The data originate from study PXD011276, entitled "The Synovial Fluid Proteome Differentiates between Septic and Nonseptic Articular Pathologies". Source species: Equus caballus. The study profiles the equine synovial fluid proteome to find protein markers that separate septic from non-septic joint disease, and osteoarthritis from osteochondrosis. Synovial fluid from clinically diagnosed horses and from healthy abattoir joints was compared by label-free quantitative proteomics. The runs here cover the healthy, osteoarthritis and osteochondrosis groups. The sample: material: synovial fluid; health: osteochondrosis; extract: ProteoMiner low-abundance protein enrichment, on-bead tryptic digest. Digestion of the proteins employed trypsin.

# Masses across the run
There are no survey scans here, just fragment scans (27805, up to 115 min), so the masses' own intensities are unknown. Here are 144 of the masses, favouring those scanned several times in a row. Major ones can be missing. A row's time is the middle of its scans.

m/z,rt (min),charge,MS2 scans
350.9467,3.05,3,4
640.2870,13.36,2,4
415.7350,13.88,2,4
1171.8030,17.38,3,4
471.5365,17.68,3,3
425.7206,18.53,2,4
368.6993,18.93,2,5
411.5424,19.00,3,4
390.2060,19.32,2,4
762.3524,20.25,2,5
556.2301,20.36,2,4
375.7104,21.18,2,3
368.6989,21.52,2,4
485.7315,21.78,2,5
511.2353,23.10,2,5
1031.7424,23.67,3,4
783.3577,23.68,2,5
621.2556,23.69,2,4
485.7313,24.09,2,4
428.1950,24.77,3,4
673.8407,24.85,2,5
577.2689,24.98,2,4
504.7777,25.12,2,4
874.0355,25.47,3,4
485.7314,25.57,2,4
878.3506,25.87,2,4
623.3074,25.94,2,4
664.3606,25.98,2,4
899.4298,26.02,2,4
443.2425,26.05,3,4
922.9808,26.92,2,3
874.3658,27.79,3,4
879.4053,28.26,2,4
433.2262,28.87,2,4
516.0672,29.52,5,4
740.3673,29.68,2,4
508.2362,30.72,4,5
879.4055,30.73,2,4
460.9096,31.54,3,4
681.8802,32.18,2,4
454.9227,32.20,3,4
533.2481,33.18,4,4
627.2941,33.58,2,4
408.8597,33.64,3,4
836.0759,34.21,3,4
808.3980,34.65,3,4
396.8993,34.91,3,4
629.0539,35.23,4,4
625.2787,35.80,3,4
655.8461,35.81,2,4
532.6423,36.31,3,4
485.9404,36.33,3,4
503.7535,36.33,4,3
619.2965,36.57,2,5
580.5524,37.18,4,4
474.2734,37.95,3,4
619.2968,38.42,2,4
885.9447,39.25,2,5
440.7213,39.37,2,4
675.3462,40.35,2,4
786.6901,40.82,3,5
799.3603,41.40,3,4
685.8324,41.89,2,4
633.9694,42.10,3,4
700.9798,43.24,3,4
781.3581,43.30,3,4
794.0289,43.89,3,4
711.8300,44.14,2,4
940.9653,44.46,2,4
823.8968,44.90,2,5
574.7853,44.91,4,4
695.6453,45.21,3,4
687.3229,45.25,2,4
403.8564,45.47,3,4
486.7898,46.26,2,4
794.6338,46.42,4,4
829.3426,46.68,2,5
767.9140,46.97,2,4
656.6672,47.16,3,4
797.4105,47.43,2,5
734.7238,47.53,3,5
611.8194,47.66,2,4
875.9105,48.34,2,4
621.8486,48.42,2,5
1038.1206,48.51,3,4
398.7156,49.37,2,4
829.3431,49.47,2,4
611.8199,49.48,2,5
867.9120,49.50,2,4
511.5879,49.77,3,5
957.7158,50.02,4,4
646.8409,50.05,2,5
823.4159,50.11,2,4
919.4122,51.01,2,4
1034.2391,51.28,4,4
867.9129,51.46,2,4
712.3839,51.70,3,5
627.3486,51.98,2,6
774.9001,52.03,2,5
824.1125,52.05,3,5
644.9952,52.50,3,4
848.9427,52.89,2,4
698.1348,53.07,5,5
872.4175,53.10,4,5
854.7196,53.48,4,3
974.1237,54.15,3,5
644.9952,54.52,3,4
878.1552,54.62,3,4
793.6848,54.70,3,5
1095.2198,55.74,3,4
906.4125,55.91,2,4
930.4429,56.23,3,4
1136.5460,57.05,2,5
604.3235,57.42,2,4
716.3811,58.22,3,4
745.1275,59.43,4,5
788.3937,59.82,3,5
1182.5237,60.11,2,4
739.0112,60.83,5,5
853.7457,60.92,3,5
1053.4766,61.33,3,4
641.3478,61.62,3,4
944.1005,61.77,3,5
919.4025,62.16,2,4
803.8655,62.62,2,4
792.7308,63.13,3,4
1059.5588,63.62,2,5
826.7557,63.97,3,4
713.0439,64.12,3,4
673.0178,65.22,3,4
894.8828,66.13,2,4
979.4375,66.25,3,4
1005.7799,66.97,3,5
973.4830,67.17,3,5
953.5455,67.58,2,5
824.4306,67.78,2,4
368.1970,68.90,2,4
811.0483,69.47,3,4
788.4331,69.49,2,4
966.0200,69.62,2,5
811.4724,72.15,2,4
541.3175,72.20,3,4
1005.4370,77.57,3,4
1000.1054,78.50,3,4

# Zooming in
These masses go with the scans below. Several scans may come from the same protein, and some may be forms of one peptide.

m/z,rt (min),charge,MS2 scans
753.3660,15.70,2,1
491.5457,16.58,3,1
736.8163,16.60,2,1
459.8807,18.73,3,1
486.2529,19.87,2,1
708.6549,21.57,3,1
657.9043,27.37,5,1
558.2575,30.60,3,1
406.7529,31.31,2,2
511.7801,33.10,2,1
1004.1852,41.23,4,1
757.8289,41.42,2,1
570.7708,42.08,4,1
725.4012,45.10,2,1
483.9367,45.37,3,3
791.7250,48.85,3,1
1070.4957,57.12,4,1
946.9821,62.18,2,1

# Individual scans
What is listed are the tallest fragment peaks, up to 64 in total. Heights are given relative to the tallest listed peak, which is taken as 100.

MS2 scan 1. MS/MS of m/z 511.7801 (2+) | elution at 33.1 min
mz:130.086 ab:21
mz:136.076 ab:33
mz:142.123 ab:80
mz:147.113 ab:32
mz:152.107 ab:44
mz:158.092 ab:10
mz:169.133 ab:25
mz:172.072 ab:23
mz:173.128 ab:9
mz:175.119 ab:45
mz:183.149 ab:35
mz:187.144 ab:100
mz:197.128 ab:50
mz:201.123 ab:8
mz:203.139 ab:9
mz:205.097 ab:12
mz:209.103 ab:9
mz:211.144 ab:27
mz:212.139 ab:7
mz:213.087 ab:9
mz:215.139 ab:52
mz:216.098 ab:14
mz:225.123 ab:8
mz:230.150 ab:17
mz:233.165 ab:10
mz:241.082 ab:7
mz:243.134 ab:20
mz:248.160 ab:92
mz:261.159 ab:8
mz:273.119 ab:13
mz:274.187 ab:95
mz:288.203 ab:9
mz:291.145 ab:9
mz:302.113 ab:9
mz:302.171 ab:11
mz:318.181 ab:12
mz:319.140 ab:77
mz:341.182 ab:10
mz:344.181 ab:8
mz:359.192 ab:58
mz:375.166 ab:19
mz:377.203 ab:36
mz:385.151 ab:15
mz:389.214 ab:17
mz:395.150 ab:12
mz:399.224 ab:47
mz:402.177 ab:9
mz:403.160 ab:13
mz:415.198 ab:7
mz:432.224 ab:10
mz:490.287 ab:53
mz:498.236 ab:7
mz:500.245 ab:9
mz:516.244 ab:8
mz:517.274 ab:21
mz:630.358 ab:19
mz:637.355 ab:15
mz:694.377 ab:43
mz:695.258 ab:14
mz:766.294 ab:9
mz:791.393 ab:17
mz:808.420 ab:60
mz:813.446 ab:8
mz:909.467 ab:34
What each peak is:
130.086	y1-17
147.113	y1
172.072	int(NG)
187.144	a2
197.128	b2-18
205.097	int(GF)
215.139	b2
216.098	int(TN)
225.123	int(LE-18)
230.150	y2-18
233.165	int(FL-28)
243.134	int(LE)
248.160	y2
261.159	int(FL)
273.119	int(TNG)
318.181	int(GFL)
319.140	int(NGF)
344.181	int(LET)
359.192	y3-18
377.203	y3
432.224	int(NGFL)
490.287	y4
516.244	b5-17
637.355	y5
694.377	y6
791.393	y7-17
808.420	y7
909.467	y8
Leading candidate: LTNGFLETK
Match probability: 0.99
Protein: Vitamin K-dependent protein S (PROS1, A0A3Q2HAN3)

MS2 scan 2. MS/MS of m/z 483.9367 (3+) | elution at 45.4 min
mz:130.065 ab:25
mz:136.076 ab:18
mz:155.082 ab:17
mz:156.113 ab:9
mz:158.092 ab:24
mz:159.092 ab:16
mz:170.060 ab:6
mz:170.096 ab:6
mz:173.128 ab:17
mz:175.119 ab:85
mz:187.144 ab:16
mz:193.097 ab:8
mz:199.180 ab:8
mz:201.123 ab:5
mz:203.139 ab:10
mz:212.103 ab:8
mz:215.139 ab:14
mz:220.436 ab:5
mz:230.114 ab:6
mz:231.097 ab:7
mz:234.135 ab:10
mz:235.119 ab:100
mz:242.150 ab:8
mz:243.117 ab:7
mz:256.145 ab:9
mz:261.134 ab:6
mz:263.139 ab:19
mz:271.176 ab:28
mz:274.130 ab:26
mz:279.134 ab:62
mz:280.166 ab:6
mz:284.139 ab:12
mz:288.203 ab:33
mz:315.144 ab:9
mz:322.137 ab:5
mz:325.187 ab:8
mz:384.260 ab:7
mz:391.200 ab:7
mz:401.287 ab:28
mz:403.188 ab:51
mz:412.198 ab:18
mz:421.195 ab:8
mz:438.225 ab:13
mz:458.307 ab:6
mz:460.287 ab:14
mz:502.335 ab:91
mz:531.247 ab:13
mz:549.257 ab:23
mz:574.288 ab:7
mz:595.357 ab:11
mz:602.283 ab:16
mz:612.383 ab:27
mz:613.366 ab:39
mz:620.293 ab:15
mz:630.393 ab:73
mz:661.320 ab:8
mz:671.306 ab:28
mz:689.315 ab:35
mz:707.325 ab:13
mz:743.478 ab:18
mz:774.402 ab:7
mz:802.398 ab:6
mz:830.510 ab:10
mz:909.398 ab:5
What each peak is:
158.092	y1-17
159.092	immonium W
173.128	int(SL-28)
175.119	y1
187.144	int(TL-28)
201.123	int(SL)
212.103	int(QT-18)
215.139	int(TL)
230.114	int(QT)
235.119	b2
242.150	int(LQ)
256.145	int(PW-28)
271.176	y2-17
284.139	int(PW)
288.203	y2
315.144	int(WQ)
384.260	y3-17
401.287	y3
403.188	b3-18
412.198	int(PWQ)
421.195	b3
502.335	y4
531.247	b4-18
549.257	b4
602.283	b5-18
612.383	y5-18
613.366	y5-17
620.293	b5
630.393	y5
689.315	b6-18
707.325	b6
743.478	y6
802.398	b7-18
830.510	y7
Leading candidate: HPWQASLQTLLR
Match probability: 0.99
Protein: Factor VII-activating protease (HABP2, A0A5F5PJC3)

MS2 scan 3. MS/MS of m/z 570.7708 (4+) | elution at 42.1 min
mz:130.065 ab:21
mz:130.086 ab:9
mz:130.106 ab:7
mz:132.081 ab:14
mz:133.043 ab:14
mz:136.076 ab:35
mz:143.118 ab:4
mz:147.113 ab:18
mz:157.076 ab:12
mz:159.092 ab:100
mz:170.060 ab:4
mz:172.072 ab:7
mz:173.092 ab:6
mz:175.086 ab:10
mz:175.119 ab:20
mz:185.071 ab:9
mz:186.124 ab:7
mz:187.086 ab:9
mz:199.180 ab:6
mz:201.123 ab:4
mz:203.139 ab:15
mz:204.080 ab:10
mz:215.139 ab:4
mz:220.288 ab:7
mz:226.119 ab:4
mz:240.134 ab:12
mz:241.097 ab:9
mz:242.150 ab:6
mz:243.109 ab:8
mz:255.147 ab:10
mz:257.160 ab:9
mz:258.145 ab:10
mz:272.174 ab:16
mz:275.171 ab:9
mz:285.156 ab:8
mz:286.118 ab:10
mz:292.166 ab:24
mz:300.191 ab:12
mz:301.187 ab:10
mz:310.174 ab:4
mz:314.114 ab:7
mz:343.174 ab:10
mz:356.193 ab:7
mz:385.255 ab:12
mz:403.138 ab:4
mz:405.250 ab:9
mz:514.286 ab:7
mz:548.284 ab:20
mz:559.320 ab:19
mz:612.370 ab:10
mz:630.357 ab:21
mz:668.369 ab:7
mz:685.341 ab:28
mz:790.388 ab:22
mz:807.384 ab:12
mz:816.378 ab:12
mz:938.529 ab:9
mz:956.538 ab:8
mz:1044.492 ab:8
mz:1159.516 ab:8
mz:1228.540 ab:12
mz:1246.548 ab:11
What each peak is:
130.086	y1-17
133.043	immonium C(cam)
136.076	immonium Y
147.113	y1
243.109	int(AGN)
257.160	y2-18
258.145	y2-17
275.171	y2
285.156	int(GNL)
343.174	b5(2+)
356.193	int(NLQ)
403.138	int(C(cam)AGN)
548.284	b4
559.320	y5
630.357	y6
685.341	b5
790.388	y7
816.378	b6
1044.492	b8
1159.516	b9
1228.540	b10-18
1246.548	b10
Leading candidate: RLYDHMIDDSMIC(cam)AGNLQK
Match probability: 0.99
Protein: Factor VII-activating protease (HABP2, A0A5F5PJC3)

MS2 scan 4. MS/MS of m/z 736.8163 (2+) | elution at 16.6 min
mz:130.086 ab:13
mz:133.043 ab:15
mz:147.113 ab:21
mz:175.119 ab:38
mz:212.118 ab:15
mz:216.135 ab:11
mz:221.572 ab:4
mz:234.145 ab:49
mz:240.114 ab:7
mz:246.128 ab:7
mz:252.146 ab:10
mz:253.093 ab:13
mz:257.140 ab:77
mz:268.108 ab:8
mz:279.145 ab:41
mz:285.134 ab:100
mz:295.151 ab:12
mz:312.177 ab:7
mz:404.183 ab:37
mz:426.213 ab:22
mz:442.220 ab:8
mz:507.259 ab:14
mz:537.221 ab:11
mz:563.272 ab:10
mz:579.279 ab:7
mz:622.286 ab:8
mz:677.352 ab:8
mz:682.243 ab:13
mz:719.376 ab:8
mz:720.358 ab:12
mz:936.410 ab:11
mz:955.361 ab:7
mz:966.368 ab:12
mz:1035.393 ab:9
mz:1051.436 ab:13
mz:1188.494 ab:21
What each peak is:
130.086	y1-17
133.043	immonium C(cam)
147.113	y1
216.135	y2-18
234.145	y2
253.093	int(HD)
257.140	a2
285.134	b2
404.183	b3-18
507.259	y4
537.221	b4
622.286	y5
936.410	y8
966.368	b8
1051.436	y9
1188.494	y10
Leading candidate: HFHDANEDC(cam)ISK
Match probability: 0.99
Protein: C-type lectin domain family 3 member A (CLEC3A, F7CAX0)

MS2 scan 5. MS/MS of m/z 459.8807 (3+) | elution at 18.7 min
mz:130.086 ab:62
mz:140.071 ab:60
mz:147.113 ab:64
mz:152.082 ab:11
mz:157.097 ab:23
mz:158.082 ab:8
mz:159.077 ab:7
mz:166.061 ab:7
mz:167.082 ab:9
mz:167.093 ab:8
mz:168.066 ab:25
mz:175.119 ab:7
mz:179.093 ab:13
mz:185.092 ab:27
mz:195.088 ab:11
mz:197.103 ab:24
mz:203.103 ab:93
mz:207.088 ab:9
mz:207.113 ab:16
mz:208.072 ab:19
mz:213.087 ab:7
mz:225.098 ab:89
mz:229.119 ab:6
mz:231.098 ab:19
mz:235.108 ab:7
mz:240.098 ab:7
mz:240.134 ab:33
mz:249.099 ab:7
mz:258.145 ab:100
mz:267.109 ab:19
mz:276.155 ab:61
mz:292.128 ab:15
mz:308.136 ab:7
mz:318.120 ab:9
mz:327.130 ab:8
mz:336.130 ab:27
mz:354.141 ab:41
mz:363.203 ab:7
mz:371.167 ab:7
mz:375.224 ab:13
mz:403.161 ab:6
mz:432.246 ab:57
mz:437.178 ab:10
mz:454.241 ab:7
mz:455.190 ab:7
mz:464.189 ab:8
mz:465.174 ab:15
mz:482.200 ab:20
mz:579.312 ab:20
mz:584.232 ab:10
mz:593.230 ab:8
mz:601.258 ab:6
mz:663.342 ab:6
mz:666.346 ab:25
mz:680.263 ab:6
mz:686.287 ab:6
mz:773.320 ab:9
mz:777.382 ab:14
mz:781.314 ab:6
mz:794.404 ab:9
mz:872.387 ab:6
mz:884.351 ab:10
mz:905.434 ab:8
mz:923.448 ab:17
What each peak is:
130.086	y1-17
147.113	y1
157.097	int(GV)
197.103	int(SH-28)
203.103	a2
207.088	int(SH-18)
207.113	int(SF-28)
213.087	b2-18
225.098	int(SH)
229.119	int(VE)
231.098	b2
235.108	int(SF)
249.099	int(HE-18)
258.145	y2-18
267.109	int(HE)
276.155	y2
292.128	int(SFG)
336.130	int(ESH-18)
354.141	int(ESH)
375.224	y3
432.246	y4
437.178	b4-18
455.190	b4
482.200	int(SHEQ)
579.312	y5
584.232	b5
666.346	y6
777.382	y7-17
781.314	b7-18
794.404	y7
905.434	y8-18
923.448	y8
Leading candidate: TESHEQSFGVEK
Match probability: 0.99
Protein: Factor VII-activating protease (HABP2, A0A5F5PJC3)

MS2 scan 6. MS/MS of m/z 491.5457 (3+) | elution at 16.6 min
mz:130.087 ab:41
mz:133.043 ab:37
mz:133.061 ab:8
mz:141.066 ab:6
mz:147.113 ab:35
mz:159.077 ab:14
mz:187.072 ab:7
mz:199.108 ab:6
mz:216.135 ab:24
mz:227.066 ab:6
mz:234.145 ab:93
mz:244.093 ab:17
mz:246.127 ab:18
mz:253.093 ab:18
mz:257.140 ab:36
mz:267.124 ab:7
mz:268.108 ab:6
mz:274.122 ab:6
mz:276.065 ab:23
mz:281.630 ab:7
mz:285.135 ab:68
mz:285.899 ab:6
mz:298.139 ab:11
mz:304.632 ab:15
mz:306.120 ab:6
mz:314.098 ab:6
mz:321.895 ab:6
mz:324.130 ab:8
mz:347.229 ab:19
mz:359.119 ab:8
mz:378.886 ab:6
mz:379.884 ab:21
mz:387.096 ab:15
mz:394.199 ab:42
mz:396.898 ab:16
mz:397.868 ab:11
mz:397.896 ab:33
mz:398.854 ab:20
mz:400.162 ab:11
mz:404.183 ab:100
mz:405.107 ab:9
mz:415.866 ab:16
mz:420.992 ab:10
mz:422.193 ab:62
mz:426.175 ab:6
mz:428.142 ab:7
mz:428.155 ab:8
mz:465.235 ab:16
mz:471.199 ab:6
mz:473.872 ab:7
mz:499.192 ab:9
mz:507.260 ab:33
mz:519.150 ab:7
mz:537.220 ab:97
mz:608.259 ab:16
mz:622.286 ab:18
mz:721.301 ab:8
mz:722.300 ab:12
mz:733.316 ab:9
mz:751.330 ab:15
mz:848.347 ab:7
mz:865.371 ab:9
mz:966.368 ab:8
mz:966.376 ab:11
The same neutral mass as scan 4, in a different charge state and at about the same time. Recurring here: that scan's b2, b4, b8, y1, y2, y4 and y5.
What each peak is:
130.087	y1-17
133.043	immonium C(cam)
147.113	y1
159.077	int(DA-28)
187.072	int(DA)
216.135	y2-18
234.145	y2
244.093	int(NE)
246.127	int(C(cam)I-28)
253.093	int(HD)
257.140	a2
267.124	b2-18
274.122	int(C(cam)I)
276.065	int(DC(cam))
285.135	b2
304.632	b5(2+)
324.130	int(HDA)
347.229	y3
359.119	int(NED)
387.096	int(EDC(cam)-18)
394.199	a3
400.162	int(FHD)
404.183	b3-18
405.107	int(EDC(cam))
422.193	b3
426.175	b7(2+)
471.199	int(FHDA)
507.260	y4
519.150	int(NEDC(cam))
537.220	b4
608.259	b5
622.286	y5
722.300	b6
733.316	y6-18
751.330	y6
848.347	y7-17
865.371	y7
966.368	b8
Leading candidate: HFHDANEDC(cam)ISK
Match probability: 0.99
Protein: C-type lectin domain family 3 member A (CLEC3A, F7CAX0)

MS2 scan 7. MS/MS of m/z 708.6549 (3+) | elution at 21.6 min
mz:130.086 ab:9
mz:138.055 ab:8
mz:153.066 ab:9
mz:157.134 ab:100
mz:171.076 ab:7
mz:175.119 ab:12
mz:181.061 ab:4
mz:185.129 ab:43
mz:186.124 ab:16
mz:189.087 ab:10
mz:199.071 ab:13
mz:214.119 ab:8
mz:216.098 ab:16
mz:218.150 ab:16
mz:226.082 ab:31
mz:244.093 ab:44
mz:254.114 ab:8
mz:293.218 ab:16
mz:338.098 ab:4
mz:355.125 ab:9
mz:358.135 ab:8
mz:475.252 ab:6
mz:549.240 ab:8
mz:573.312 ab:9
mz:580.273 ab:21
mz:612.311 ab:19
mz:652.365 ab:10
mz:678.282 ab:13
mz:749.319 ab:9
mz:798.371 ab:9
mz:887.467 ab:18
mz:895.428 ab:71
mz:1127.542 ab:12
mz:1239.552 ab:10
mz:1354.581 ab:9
What each peak is:
130.086	y1-17
157.134	a2
185.129	b2
186.124	int(NV-28)
214.119	int(NV)
216.098	int(TN)
218.150	y2
226.082	int(EN-18)
244.093	int(EN)
358.135	int(NEN)
475.252	y4
549.240	int(PGEHQ)
612.311	y5
678.282	int(PGEHQE)
798.371	y7
895.428	y8
1239.552	y11
1354.581	y12
Leading candidate: ALENENVDTNEPGEHQEAK
Match probability: 0.90
Protein: SPARC (SPARCL1, F6Z1X6)

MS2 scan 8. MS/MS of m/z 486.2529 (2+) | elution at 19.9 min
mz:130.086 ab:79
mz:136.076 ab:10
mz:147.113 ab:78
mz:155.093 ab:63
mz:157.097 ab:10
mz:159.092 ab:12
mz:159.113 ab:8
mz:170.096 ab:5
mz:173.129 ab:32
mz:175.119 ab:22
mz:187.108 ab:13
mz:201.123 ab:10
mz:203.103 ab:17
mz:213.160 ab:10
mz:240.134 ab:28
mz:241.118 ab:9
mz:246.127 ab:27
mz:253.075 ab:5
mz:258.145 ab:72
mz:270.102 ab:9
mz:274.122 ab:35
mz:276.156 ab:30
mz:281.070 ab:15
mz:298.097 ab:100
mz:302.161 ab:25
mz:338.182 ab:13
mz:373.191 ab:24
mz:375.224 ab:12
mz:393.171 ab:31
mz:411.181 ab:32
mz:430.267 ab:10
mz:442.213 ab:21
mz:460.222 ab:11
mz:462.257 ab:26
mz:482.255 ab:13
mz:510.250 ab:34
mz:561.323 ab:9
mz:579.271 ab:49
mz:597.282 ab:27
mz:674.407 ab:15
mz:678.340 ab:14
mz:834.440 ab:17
What each peak is:
130.086	y1-17
147.113	y1
159.113	int(VS-28)
187.108	int(VS)
213.160	int(LV)
246.127	int(C(cam)L-28)
258.145	y2-18
270.102	a2
274.122	int(C(cam)L)
276.156	y2
298.097	b2
373.191	int(C(cam)LV)
375.224	y3
393.171	b3-18
411.181	b3
460.222	int(C(cam)LVS)
462.257	y4
482.255	a4
510.250	b4
561.323	y5
579.271	b5-18
597.282	b5
674.407	y6
678.340	b6-18
834.440	y7
Leading candidate: HC(cam)LVSVEK
Match probability: 0.99
Protein: Vitamin K-dependent protein S (PROS1, A0A3Q2HAN3)

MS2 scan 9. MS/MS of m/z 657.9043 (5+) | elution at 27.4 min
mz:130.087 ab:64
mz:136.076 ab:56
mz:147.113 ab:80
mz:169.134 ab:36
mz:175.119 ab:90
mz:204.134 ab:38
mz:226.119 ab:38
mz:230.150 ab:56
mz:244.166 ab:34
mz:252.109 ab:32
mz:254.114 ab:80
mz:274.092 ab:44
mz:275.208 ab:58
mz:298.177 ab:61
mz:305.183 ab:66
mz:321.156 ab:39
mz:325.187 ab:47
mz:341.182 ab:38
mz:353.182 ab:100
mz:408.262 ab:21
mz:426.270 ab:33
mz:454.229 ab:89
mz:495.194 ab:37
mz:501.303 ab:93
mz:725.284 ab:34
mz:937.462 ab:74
What each peak is:
130.087	y1-17
147.113	y1
252.109	b2
275.208	y2
495.194	b4
725.284	b6
Leading candidate: HNQDTEQQSQEGKPGLEFISNHEEMDKK isolated at M+2
Match probability: 0.40
Competing matches: HNQDTEQQSQEGKPGLEFISN(deam)HEEMDKK isolated at M+1, 0.10; anything else, 0.50
The 1 Da shift has two readings: isotope or deamidation.
Protein: SPARC (SPARCL1, F6Z1X6), if the peptide is right

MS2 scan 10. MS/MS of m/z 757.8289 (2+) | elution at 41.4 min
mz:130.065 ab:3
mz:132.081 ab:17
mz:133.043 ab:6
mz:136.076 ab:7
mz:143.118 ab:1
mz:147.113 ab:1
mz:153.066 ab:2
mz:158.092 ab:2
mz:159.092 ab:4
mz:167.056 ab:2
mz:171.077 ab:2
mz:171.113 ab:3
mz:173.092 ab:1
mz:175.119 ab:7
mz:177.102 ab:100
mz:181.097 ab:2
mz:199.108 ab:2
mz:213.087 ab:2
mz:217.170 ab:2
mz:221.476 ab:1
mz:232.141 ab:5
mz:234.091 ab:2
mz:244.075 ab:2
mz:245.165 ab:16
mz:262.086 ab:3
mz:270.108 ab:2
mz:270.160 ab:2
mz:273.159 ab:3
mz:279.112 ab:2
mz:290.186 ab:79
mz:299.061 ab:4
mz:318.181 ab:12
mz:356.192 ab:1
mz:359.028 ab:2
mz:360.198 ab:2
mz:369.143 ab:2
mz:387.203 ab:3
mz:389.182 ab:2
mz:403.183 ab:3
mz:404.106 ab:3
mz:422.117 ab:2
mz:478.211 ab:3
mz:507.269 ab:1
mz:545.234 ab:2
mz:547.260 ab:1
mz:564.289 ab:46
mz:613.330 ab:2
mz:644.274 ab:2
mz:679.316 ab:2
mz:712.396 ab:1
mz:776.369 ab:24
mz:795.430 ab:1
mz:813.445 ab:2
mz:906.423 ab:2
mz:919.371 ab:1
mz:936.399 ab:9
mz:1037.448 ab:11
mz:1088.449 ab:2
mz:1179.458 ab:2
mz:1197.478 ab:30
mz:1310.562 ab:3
What each peak is:
133.043	immonium C(cam)
158.092	y1-17
175.119	y1
177.102	a1
213.087	int(PD)
232.141	y2
234.091	int(C(cam)T-28)
244.075	int(C(cam)T-18)
262.086	int(C(cam)T)
270.108	int(PDG)
290.186	a2
318.181	b2
360.198	y3
404.106	int(C(cam)TC(cam)-18)
422.117	int(C(cam)TC(cam))
478.211	b3
507.269	y4
545.234	int(PDGFQ)
547.260	y5-17
564.289	y5
679.316	y6
776.369	y7
919.371	y8-17
936.399	y8
1037.448	y9
1179.458	y10-18
1197.478	y10
1310.562	y11
Leading candidate: (cam)-FIC(cam)TC(cam)PDGFQGR
Match probability: 0.90
Protein: Factor VII-activating protease (HABP2, A0A5F5PJC3)

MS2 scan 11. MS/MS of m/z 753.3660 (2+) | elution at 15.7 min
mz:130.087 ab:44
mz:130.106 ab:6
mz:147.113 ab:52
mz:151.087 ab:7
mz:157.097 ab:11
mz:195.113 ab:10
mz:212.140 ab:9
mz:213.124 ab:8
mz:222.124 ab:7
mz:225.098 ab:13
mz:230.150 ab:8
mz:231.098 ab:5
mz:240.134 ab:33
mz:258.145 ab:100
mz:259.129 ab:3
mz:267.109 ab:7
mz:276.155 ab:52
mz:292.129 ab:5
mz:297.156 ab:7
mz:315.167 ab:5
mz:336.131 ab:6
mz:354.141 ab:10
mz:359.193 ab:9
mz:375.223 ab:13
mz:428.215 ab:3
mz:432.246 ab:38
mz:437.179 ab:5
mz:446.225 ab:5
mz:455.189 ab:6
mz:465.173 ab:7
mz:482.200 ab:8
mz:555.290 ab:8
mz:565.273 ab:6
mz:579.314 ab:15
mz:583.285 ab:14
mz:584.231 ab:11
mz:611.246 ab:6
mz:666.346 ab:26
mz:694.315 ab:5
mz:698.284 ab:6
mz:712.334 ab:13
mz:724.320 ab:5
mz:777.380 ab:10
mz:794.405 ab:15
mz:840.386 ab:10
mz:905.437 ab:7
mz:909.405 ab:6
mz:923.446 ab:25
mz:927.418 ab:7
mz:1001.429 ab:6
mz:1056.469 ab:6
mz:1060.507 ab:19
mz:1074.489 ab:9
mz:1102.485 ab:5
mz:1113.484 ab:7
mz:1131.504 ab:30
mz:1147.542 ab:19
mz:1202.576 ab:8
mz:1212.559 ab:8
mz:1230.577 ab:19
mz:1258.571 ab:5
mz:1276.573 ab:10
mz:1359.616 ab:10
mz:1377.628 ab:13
Against scan 5, this peptide measures about 128.10 Da heavier. Recurring here: scan 5's y1, y2, y3, y4, y5, y6, y7 and y8. Moved by the same mass: that scan's b2 to 359.193 (b3 here), b4 to 583.285 (b5 here), b5 to 712.334 (b6 here).
What each peak is:
130.087	y1-17
147.113	y1
157.097	int(GV)
212.140	b2-18
213.124	b2-17
225.098	int(SH)
230.150	b2
231.098	int(TE)
258.145	y2-18
259.129	y2-17
267.109	int(HE)
276.155	y2
292.129	int(SFG)
336.131	int(ESH-18)
354.141	int(ESH)
359.193	b3
375.223	y3
428.215	b4-18
432.246	y4
446.225	b4
455.189	int(TESH)
482.200	int(SHEQ)
555.290	a5
565.273	b5-18
579.314	y5
583.285	b5
666.346	y6
694.315	b6-18
712.334	b6
777.380	y7-17
794.405	y7
840.386	b7
905.437	y8-18
909.405	b8-18
923.446	y8
927.418	b8
1056.469	b9-18
1060.507	y9
1074.489	b9
1131.504	b10
1147.542	y10
1202.576	a11
1212.559	b11-18
1230.577	b11
1258.571	y11-18
1276.573	y11
1359.616	b12
1377.628	y12
Leading candidate: KTESHEQSFGVEK
Match probability: 0.99
Protein: Factor VII-activating protease (HABP2, A0A5F5PJC3)

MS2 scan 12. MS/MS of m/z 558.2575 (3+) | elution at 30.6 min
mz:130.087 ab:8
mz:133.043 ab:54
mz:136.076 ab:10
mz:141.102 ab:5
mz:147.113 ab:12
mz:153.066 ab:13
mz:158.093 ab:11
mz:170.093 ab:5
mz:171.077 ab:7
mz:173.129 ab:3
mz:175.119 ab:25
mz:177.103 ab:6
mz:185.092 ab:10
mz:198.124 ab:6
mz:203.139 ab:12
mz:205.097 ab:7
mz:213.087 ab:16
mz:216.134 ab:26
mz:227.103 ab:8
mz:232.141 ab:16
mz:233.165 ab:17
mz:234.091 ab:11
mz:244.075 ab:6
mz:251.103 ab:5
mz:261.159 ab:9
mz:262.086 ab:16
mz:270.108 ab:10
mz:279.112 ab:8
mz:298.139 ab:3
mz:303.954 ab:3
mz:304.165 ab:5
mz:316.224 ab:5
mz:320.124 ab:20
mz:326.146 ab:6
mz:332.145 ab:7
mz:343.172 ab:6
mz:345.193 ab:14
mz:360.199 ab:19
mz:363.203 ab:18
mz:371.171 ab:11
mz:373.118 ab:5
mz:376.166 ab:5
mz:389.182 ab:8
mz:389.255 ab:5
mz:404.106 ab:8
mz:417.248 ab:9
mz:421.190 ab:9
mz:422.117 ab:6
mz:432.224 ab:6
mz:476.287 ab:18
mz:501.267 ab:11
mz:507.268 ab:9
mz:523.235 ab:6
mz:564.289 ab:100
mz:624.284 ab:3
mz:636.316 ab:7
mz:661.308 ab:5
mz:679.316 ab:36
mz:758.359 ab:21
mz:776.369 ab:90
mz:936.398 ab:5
Compared with scan 10, this peptide measures about 158.11 Da heavier. Shared peaks include that scan's y1, y2, y3, y4, y5, y6, y7 and y8. Moved by the same mass: that scan's b2 to 476.287 (b4 here), b3 to 636.316 (b5 here).
What each peak is:
133.043	immonium C(cam)
158.093	y1-17
175.119	y1
177.103	int(GF-28)
185.092	int(PD-28)
198.124	b2-18
205.097	int(GF)
213.087	int(PD)
216.134	b2
232.141	y2
233.165	int(FI-28)
234.091	int(C(cam)T-28)
244.075	int(C(cam)T-18)
261.159	int(FI)
262.086	int(C(cam)T)
270.108	int(PDG)
320.124	int(DGF)
343.172	y3-17
345.193	b3-18
360.199	y3
363.203	b3
373.118	int(C(cam)PD)
389.255	int(KFI)
404.106	int(C(cam)TC(cam)-18)
421.190	int(FIC(cam))
422.117	int(C(cam)TC(cam))
476.287	b4
507.268	y4
564.289	y5
636.316	b5
661.308	y6-18
679.316	y6
758.359	y7-18
776.369	y7
936.398	y8
Leading candidate: SKFIC(cam)TC(cam)PDGFQGR
Match probability: 0.99
Protein: Factor VII-activating protease (HABP2, A0A5F5PJC3)

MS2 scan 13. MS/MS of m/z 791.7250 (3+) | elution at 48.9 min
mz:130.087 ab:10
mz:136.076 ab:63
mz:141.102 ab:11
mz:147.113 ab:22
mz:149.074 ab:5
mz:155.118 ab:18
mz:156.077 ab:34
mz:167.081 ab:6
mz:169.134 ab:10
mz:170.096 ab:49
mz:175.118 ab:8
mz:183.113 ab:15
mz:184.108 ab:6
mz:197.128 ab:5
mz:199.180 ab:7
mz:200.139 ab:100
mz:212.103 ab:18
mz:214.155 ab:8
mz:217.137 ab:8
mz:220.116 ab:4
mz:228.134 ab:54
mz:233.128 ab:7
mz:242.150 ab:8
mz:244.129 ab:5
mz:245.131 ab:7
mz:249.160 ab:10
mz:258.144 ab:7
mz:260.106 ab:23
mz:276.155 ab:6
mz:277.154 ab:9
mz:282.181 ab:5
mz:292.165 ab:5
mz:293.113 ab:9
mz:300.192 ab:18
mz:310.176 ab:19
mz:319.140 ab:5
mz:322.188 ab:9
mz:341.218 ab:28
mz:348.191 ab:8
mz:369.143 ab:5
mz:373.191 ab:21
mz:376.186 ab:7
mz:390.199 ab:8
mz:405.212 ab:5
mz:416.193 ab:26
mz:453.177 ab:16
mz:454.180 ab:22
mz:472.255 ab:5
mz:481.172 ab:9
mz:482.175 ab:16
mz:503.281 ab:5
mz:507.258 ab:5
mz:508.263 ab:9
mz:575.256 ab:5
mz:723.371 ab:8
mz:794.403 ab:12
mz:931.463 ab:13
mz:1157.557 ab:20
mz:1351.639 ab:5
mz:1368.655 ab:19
What each peak is:
130.087	y1-17
136.076	immonium Y
147.113	y1
184.108	int(PN-28)
200.139	a2
212.103	int(PN)
214.155	int(QL-28)
217.137	int(LM-28)
228.134	b2
242.150	int(QL)
245.131	int(LM)
249.160	int(LY-28)
258.144	y2-18
260.106	int(MQ)
276.155	y2
277.154	int(LY)
293.113	int(YE)
341.218	b3
373.191	int(LMQ)
390.199	y3
405.212	int(QLY)
472.255	b4
503.281	y4
575.256	int(PNPEH)
723.371	y6
794.403	y7
931.463	y8
1157.557	y10
1351.639	y12-17
1368.655	y12
Leading candidate: NILMQLYEPNPEHAGYLNEK
Match probability: 0.99
Protein: SPARC (SPARCL1, F6Z1X6)

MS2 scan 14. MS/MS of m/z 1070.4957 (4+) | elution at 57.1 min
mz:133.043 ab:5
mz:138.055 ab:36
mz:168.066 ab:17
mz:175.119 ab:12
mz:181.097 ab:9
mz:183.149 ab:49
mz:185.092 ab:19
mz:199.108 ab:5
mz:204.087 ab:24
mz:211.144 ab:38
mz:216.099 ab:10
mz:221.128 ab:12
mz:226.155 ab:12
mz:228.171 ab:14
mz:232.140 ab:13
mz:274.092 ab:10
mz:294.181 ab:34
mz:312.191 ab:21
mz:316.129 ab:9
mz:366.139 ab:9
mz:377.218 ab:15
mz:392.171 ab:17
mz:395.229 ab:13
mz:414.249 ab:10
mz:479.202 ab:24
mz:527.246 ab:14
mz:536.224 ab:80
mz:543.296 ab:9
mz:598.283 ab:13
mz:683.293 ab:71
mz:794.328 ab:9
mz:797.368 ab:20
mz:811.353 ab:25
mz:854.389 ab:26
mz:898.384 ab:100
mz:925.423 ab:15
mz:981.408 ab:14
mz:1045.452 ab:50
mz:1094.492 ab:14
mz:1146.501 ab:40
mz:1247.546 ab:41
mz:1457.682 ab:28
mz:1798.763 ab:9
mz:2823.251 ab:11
What each peak is:
133.043	immonium C(cam)
175.119	y1
181.097	int(PT-18)
199.108	int(PT)
211.144	b2-17
216.099	int(SQ)
226.155	int(PK)
228.171	b2
232.140	y2
294.181	int(PLT-18)
312.191	int(PLT)
316.129	int(WE)
392.171	y3
414.249	b3
479.202	y4
536.224	y5
543.296	b4
683.293	y6
794.328	y7-17
811.353	y7
898.384	y8
981.408	b7
1045.452	y9
1094.492	b8
1146.501	y10
1247.546	y11
1457.682	y13
1798.763	b15
Leading candidate: VKWEYC(cam)DISAC(cam)SALDVAGPKEDPTEPLTTFSQFGSC(cam)GR
Match probability: 0.90
Protein: Factor VII-activating protease (HABP2, A0A5F5PJC3)

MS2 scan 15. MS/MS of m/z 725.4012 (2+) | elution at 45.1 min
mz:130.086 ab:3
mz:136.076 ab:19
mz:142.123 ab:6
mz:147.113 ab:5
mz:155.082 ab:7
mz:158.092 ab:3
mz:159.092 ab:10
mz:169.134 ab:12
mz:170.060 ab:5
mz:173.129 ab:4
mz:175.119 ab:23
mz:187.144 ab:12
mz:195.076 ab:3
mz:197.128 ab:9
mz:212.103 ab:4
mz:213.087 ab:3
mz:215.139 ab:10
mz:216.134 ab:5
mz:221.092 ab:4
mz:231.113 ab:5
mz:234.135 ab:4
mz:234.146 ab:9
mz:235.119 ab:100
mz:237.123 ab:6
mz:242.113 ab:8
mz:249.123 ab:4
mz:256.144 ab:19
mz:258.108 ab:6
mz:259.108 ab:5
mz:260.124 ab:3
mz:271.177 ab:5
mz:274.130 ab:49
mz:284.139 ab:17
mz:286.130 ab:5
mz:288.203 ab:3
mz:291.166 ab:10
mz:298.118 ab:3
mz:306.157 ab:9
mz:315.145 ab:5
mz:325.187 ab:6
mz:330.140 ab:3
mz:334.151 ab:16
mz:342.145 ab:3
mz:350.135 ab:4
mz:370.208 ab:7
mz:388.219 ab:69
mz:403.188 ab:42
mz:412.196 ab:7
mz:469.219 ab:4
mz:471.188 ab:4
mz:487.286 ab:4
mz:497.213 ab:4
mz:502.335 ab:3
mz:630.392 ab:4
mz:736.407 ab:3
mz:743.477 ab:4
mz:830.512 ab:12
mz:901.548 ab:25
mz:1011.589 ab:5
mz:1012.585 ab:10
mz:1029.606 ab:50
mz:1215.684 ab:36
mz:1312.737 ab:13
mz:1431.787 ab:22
Same neutral mass as scan 2, at another charge and at about the same time. Recurring here: scan 2's b2, y1, y2, y4, y5, y6 and y7.
What each peak is:
158.092	y1-17
159.092	immonium W
175.119	y1
187.144	int(TL-28)
197.128	int(TL-18)
215.139	int(TL)
235.119	b2
256.144	int(PW-28)
271.177	y2-17
284.139	int(PW)
288.203	y2
315.145	int(WQ)
403.188	b3-18
412.196	int(PWQ)
502.335	y4
630.392	y5
743.477	y6
830.512	y7
901.548	y8
1011.589	y9-18
1012.585	y9-17
1029.606	y9
1215.684	y10
1312.737	y11
Leading candidate: HPWQASLQTLLR
Match probability: 0.99
Protein: Factor VII-activating protease (HABP2, A0A5F5PJC3)

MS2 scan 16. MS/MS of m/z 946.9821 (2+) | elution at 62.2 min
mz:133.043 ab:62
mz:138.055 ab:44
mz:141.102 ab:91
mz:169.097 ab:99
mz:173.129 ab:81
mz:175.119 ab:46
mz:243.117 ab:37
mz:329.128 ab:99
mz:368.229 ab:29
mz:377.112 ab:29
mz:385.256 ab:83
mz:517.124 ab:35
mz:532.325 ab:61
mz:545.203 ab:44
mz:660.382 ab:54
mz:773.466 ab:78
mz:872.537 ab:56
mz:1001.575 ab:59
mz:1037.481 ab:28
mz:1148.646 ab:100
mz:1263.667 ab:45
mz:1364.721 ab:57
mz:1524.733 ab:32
What each peak is:
133.043	immonium C(cam)
141.102	int(PA-28)
169.097	int(PA)
173.129	a2
175.119	y1
329.128	int(PAC(cam))
368.229	y3-17
377.112	int(C(cam)TD)
385.256	y3
532.325	y4
545.203	int(PAC(cam)TD)
660.382	y5
773.466	y6
872.537	y7
1001.575	y8
1148.646	y9
1263.667	y10
1364.721	y11
Leading candidate: SIPAC(cam)TDFEVIQFPLR
Match probability: 0.99
Protein: SPARC (SPARCL1, F6Z1X6)

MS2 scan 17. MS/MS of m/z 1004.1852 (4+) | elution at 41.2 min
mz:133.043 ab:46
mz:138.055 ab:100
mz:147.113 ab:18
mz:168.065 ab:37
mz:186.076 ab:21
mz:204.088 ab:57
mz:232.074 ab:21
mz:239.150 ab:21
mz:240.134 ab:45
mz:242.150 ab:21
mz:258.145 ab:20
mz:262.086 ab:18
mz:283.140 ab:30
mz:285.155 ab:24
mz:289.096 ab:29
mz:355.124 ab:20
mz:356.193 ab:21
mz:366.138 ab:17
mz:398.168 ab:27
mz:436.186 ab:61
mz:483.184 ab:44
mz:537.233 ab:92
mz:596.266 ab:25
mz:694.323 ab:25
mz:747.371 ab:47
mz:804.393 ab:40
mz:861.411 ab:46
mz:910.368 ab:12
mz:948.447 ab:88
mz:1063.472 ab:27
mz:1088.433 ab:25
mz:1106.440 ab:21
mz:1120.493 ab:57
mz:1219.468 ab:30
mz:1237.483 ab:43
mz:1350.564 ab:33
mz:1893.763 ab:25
What each peak is:
133.043	immonium C(cam)
147.113	y1
232.074	int(C(cam)A)
242.150	int(LQ)
258.145	y2-18
262.086	int(TC(cam))
283.140	int(PGQ)
285.155	int(GNL)
289.096	int(C(cam)Q)
356.193	int(NLQ)
398.168	int(PGQD)
436.186	y3
537.233	y4
747.371	y6
804.393	y7
861.411	y8
948.447	y9
1063.472	y10
1088.433	b9-18
1106.440	b9
1120.493	y11
1219.468	b10-18
1237.483	b10
1350.564	b11
Leading candidate: LYDHM(ox)IDDSMIC(cam)AGNLQKPGQDSC(cam)QGDSGGPLTC(cam)EK
Match probability: 0.90
Protein: Factor VII-activating protease (HABP2, A0A5F5PJC3)

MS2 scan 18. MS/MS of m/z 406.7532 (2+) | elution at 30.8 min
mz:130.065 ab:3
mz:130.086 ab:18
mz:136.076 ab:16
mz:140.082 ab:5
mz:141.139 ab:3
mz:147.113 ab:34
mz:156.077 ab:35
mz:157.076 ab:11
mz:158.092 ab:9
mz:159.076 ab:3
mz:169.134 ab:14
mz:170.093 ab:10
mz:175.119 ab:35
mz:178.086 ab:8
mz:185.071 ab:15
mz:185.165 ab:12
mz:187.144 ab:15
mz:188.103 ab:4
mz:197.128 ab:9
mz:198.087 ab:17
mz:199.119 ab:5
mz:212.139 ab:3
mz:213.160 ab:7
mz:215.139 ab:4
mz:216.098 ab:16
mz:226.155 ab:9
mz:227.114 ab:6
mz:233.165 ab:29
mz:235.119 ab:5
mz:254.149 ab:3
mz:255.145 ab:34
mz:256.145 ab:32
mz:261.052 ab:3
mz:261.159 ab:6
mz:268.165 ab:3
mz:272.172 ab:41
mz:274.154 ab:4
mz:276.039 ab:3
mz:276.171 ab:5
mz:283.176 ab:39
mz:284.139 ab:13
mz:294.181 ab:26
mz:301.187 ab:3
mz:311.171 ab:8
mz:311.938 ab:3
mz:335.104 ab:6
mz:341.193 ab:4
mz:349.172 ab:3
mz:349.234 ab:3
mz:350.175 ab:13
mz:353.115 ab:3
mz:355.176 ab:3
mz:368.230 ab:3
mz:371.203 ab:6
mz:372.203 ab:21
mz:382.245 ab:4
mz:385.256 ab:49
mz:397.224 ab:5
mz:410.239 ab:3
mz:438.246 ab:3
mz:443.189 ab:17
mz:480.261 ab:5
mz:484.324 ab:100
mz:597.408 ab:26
What each peak is:
158.092	y1-17
175.119	y1
188.103	a3
198.087	b3-18
216.098	b3
255.145	y2-17
272.172	y2
311.171	b4-18
368.230	y3-17
385.256	y3
410.239	b5-18
484.324	y4
597.408	y5
Leading candidate: GGTLVIPR
Match probability: 0.99
Protein: C-type lectin domain family 3 member A (CLEC3A, F7CAX0)

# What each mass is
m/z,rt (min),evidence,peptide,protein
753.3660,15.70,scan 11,KTESHEQSFGVEK,HABP2
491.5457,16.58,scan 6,HFHDANEDC(cam)ISK,CLEC3A
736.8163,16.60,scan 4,HFHDANEDC(cam)ISK,CLEC3A
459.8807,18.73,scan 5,TESHEQSFGVEK,HABP2
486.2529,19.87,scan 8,HC(cam)LVSVEK,PROS1
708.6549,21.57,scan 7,ALENENVDTNEPGEHQEAK,SPARCL1
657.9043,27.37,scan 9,HNQDTEQQSQEGKPGLEFISNHEEMDKK isolated at M+2 (only a guess),"SPARCL1, if the peptide is right"
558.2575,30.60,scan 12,SKFIC(cam)TC(cam)PDGFQGR,HABP2
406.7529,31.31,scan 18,GGTLVIPR,CLEC3A
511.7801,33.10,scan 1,LTNGFLETK,PROS1
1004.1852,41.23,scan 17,LYDHM(ox)IDDSMIC(cam)AGNLQKPGQDSC(cam)QGDSGGPLTC(cam)EK,HABP2
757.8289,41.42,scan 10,(cam)-FIC(cam)TC(cam)PDGFQGR,HABP2
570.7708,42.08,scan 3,RLYDHMIDDSMIC(cam)AGNLQK,HABP2
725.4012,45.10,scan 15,HPWQASLQTLLR,HABP2
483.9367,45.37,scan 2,HPWQASLQTLLR,HABP2
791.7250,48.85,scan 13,NILMQLYEPNPEHAGYLNEK,SPARCL1
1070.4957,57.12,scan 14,VKWEYC(cam)DISAC(cam)SALDVAGPKEDPTEPLTTFSQFGSC(cam)GR,HABP2
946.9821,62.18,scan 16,SIPAC(cam)TDFEVIQFPLR,SPARCL1

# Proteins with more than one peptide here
- Scans 1 and 8: 2 peptides of Vitamin K-dependent protein S (PROS1, A0A3Q2HAN3). These scans cover residues 653-661 and 711-718 of its 912 residues.
- Scans 2, 3, 5, 10, 11, 12, 14, 15 and 17: 8 peptides of Factor VII-activating protease (HABP2, A0A5F5PJC3). These scans cover residues 131-144, 225-262, 284-295, 341-353 and 440-476 of its 519 residues.
- Scans 4, 6 and 18: 2 peptides of C-type lectin domain family 3 member A (CLEC3A, F7CAX0). These scans cover residues 87-106 of its 196 residues.
- Scans 7, 13 and 16: 3 peptides of SPARC (SPARCL1, F6Z1X6). These scans cover residues 420-438, 541-556 and 563-582 of its 694 residues. Scan 9 may belong here too.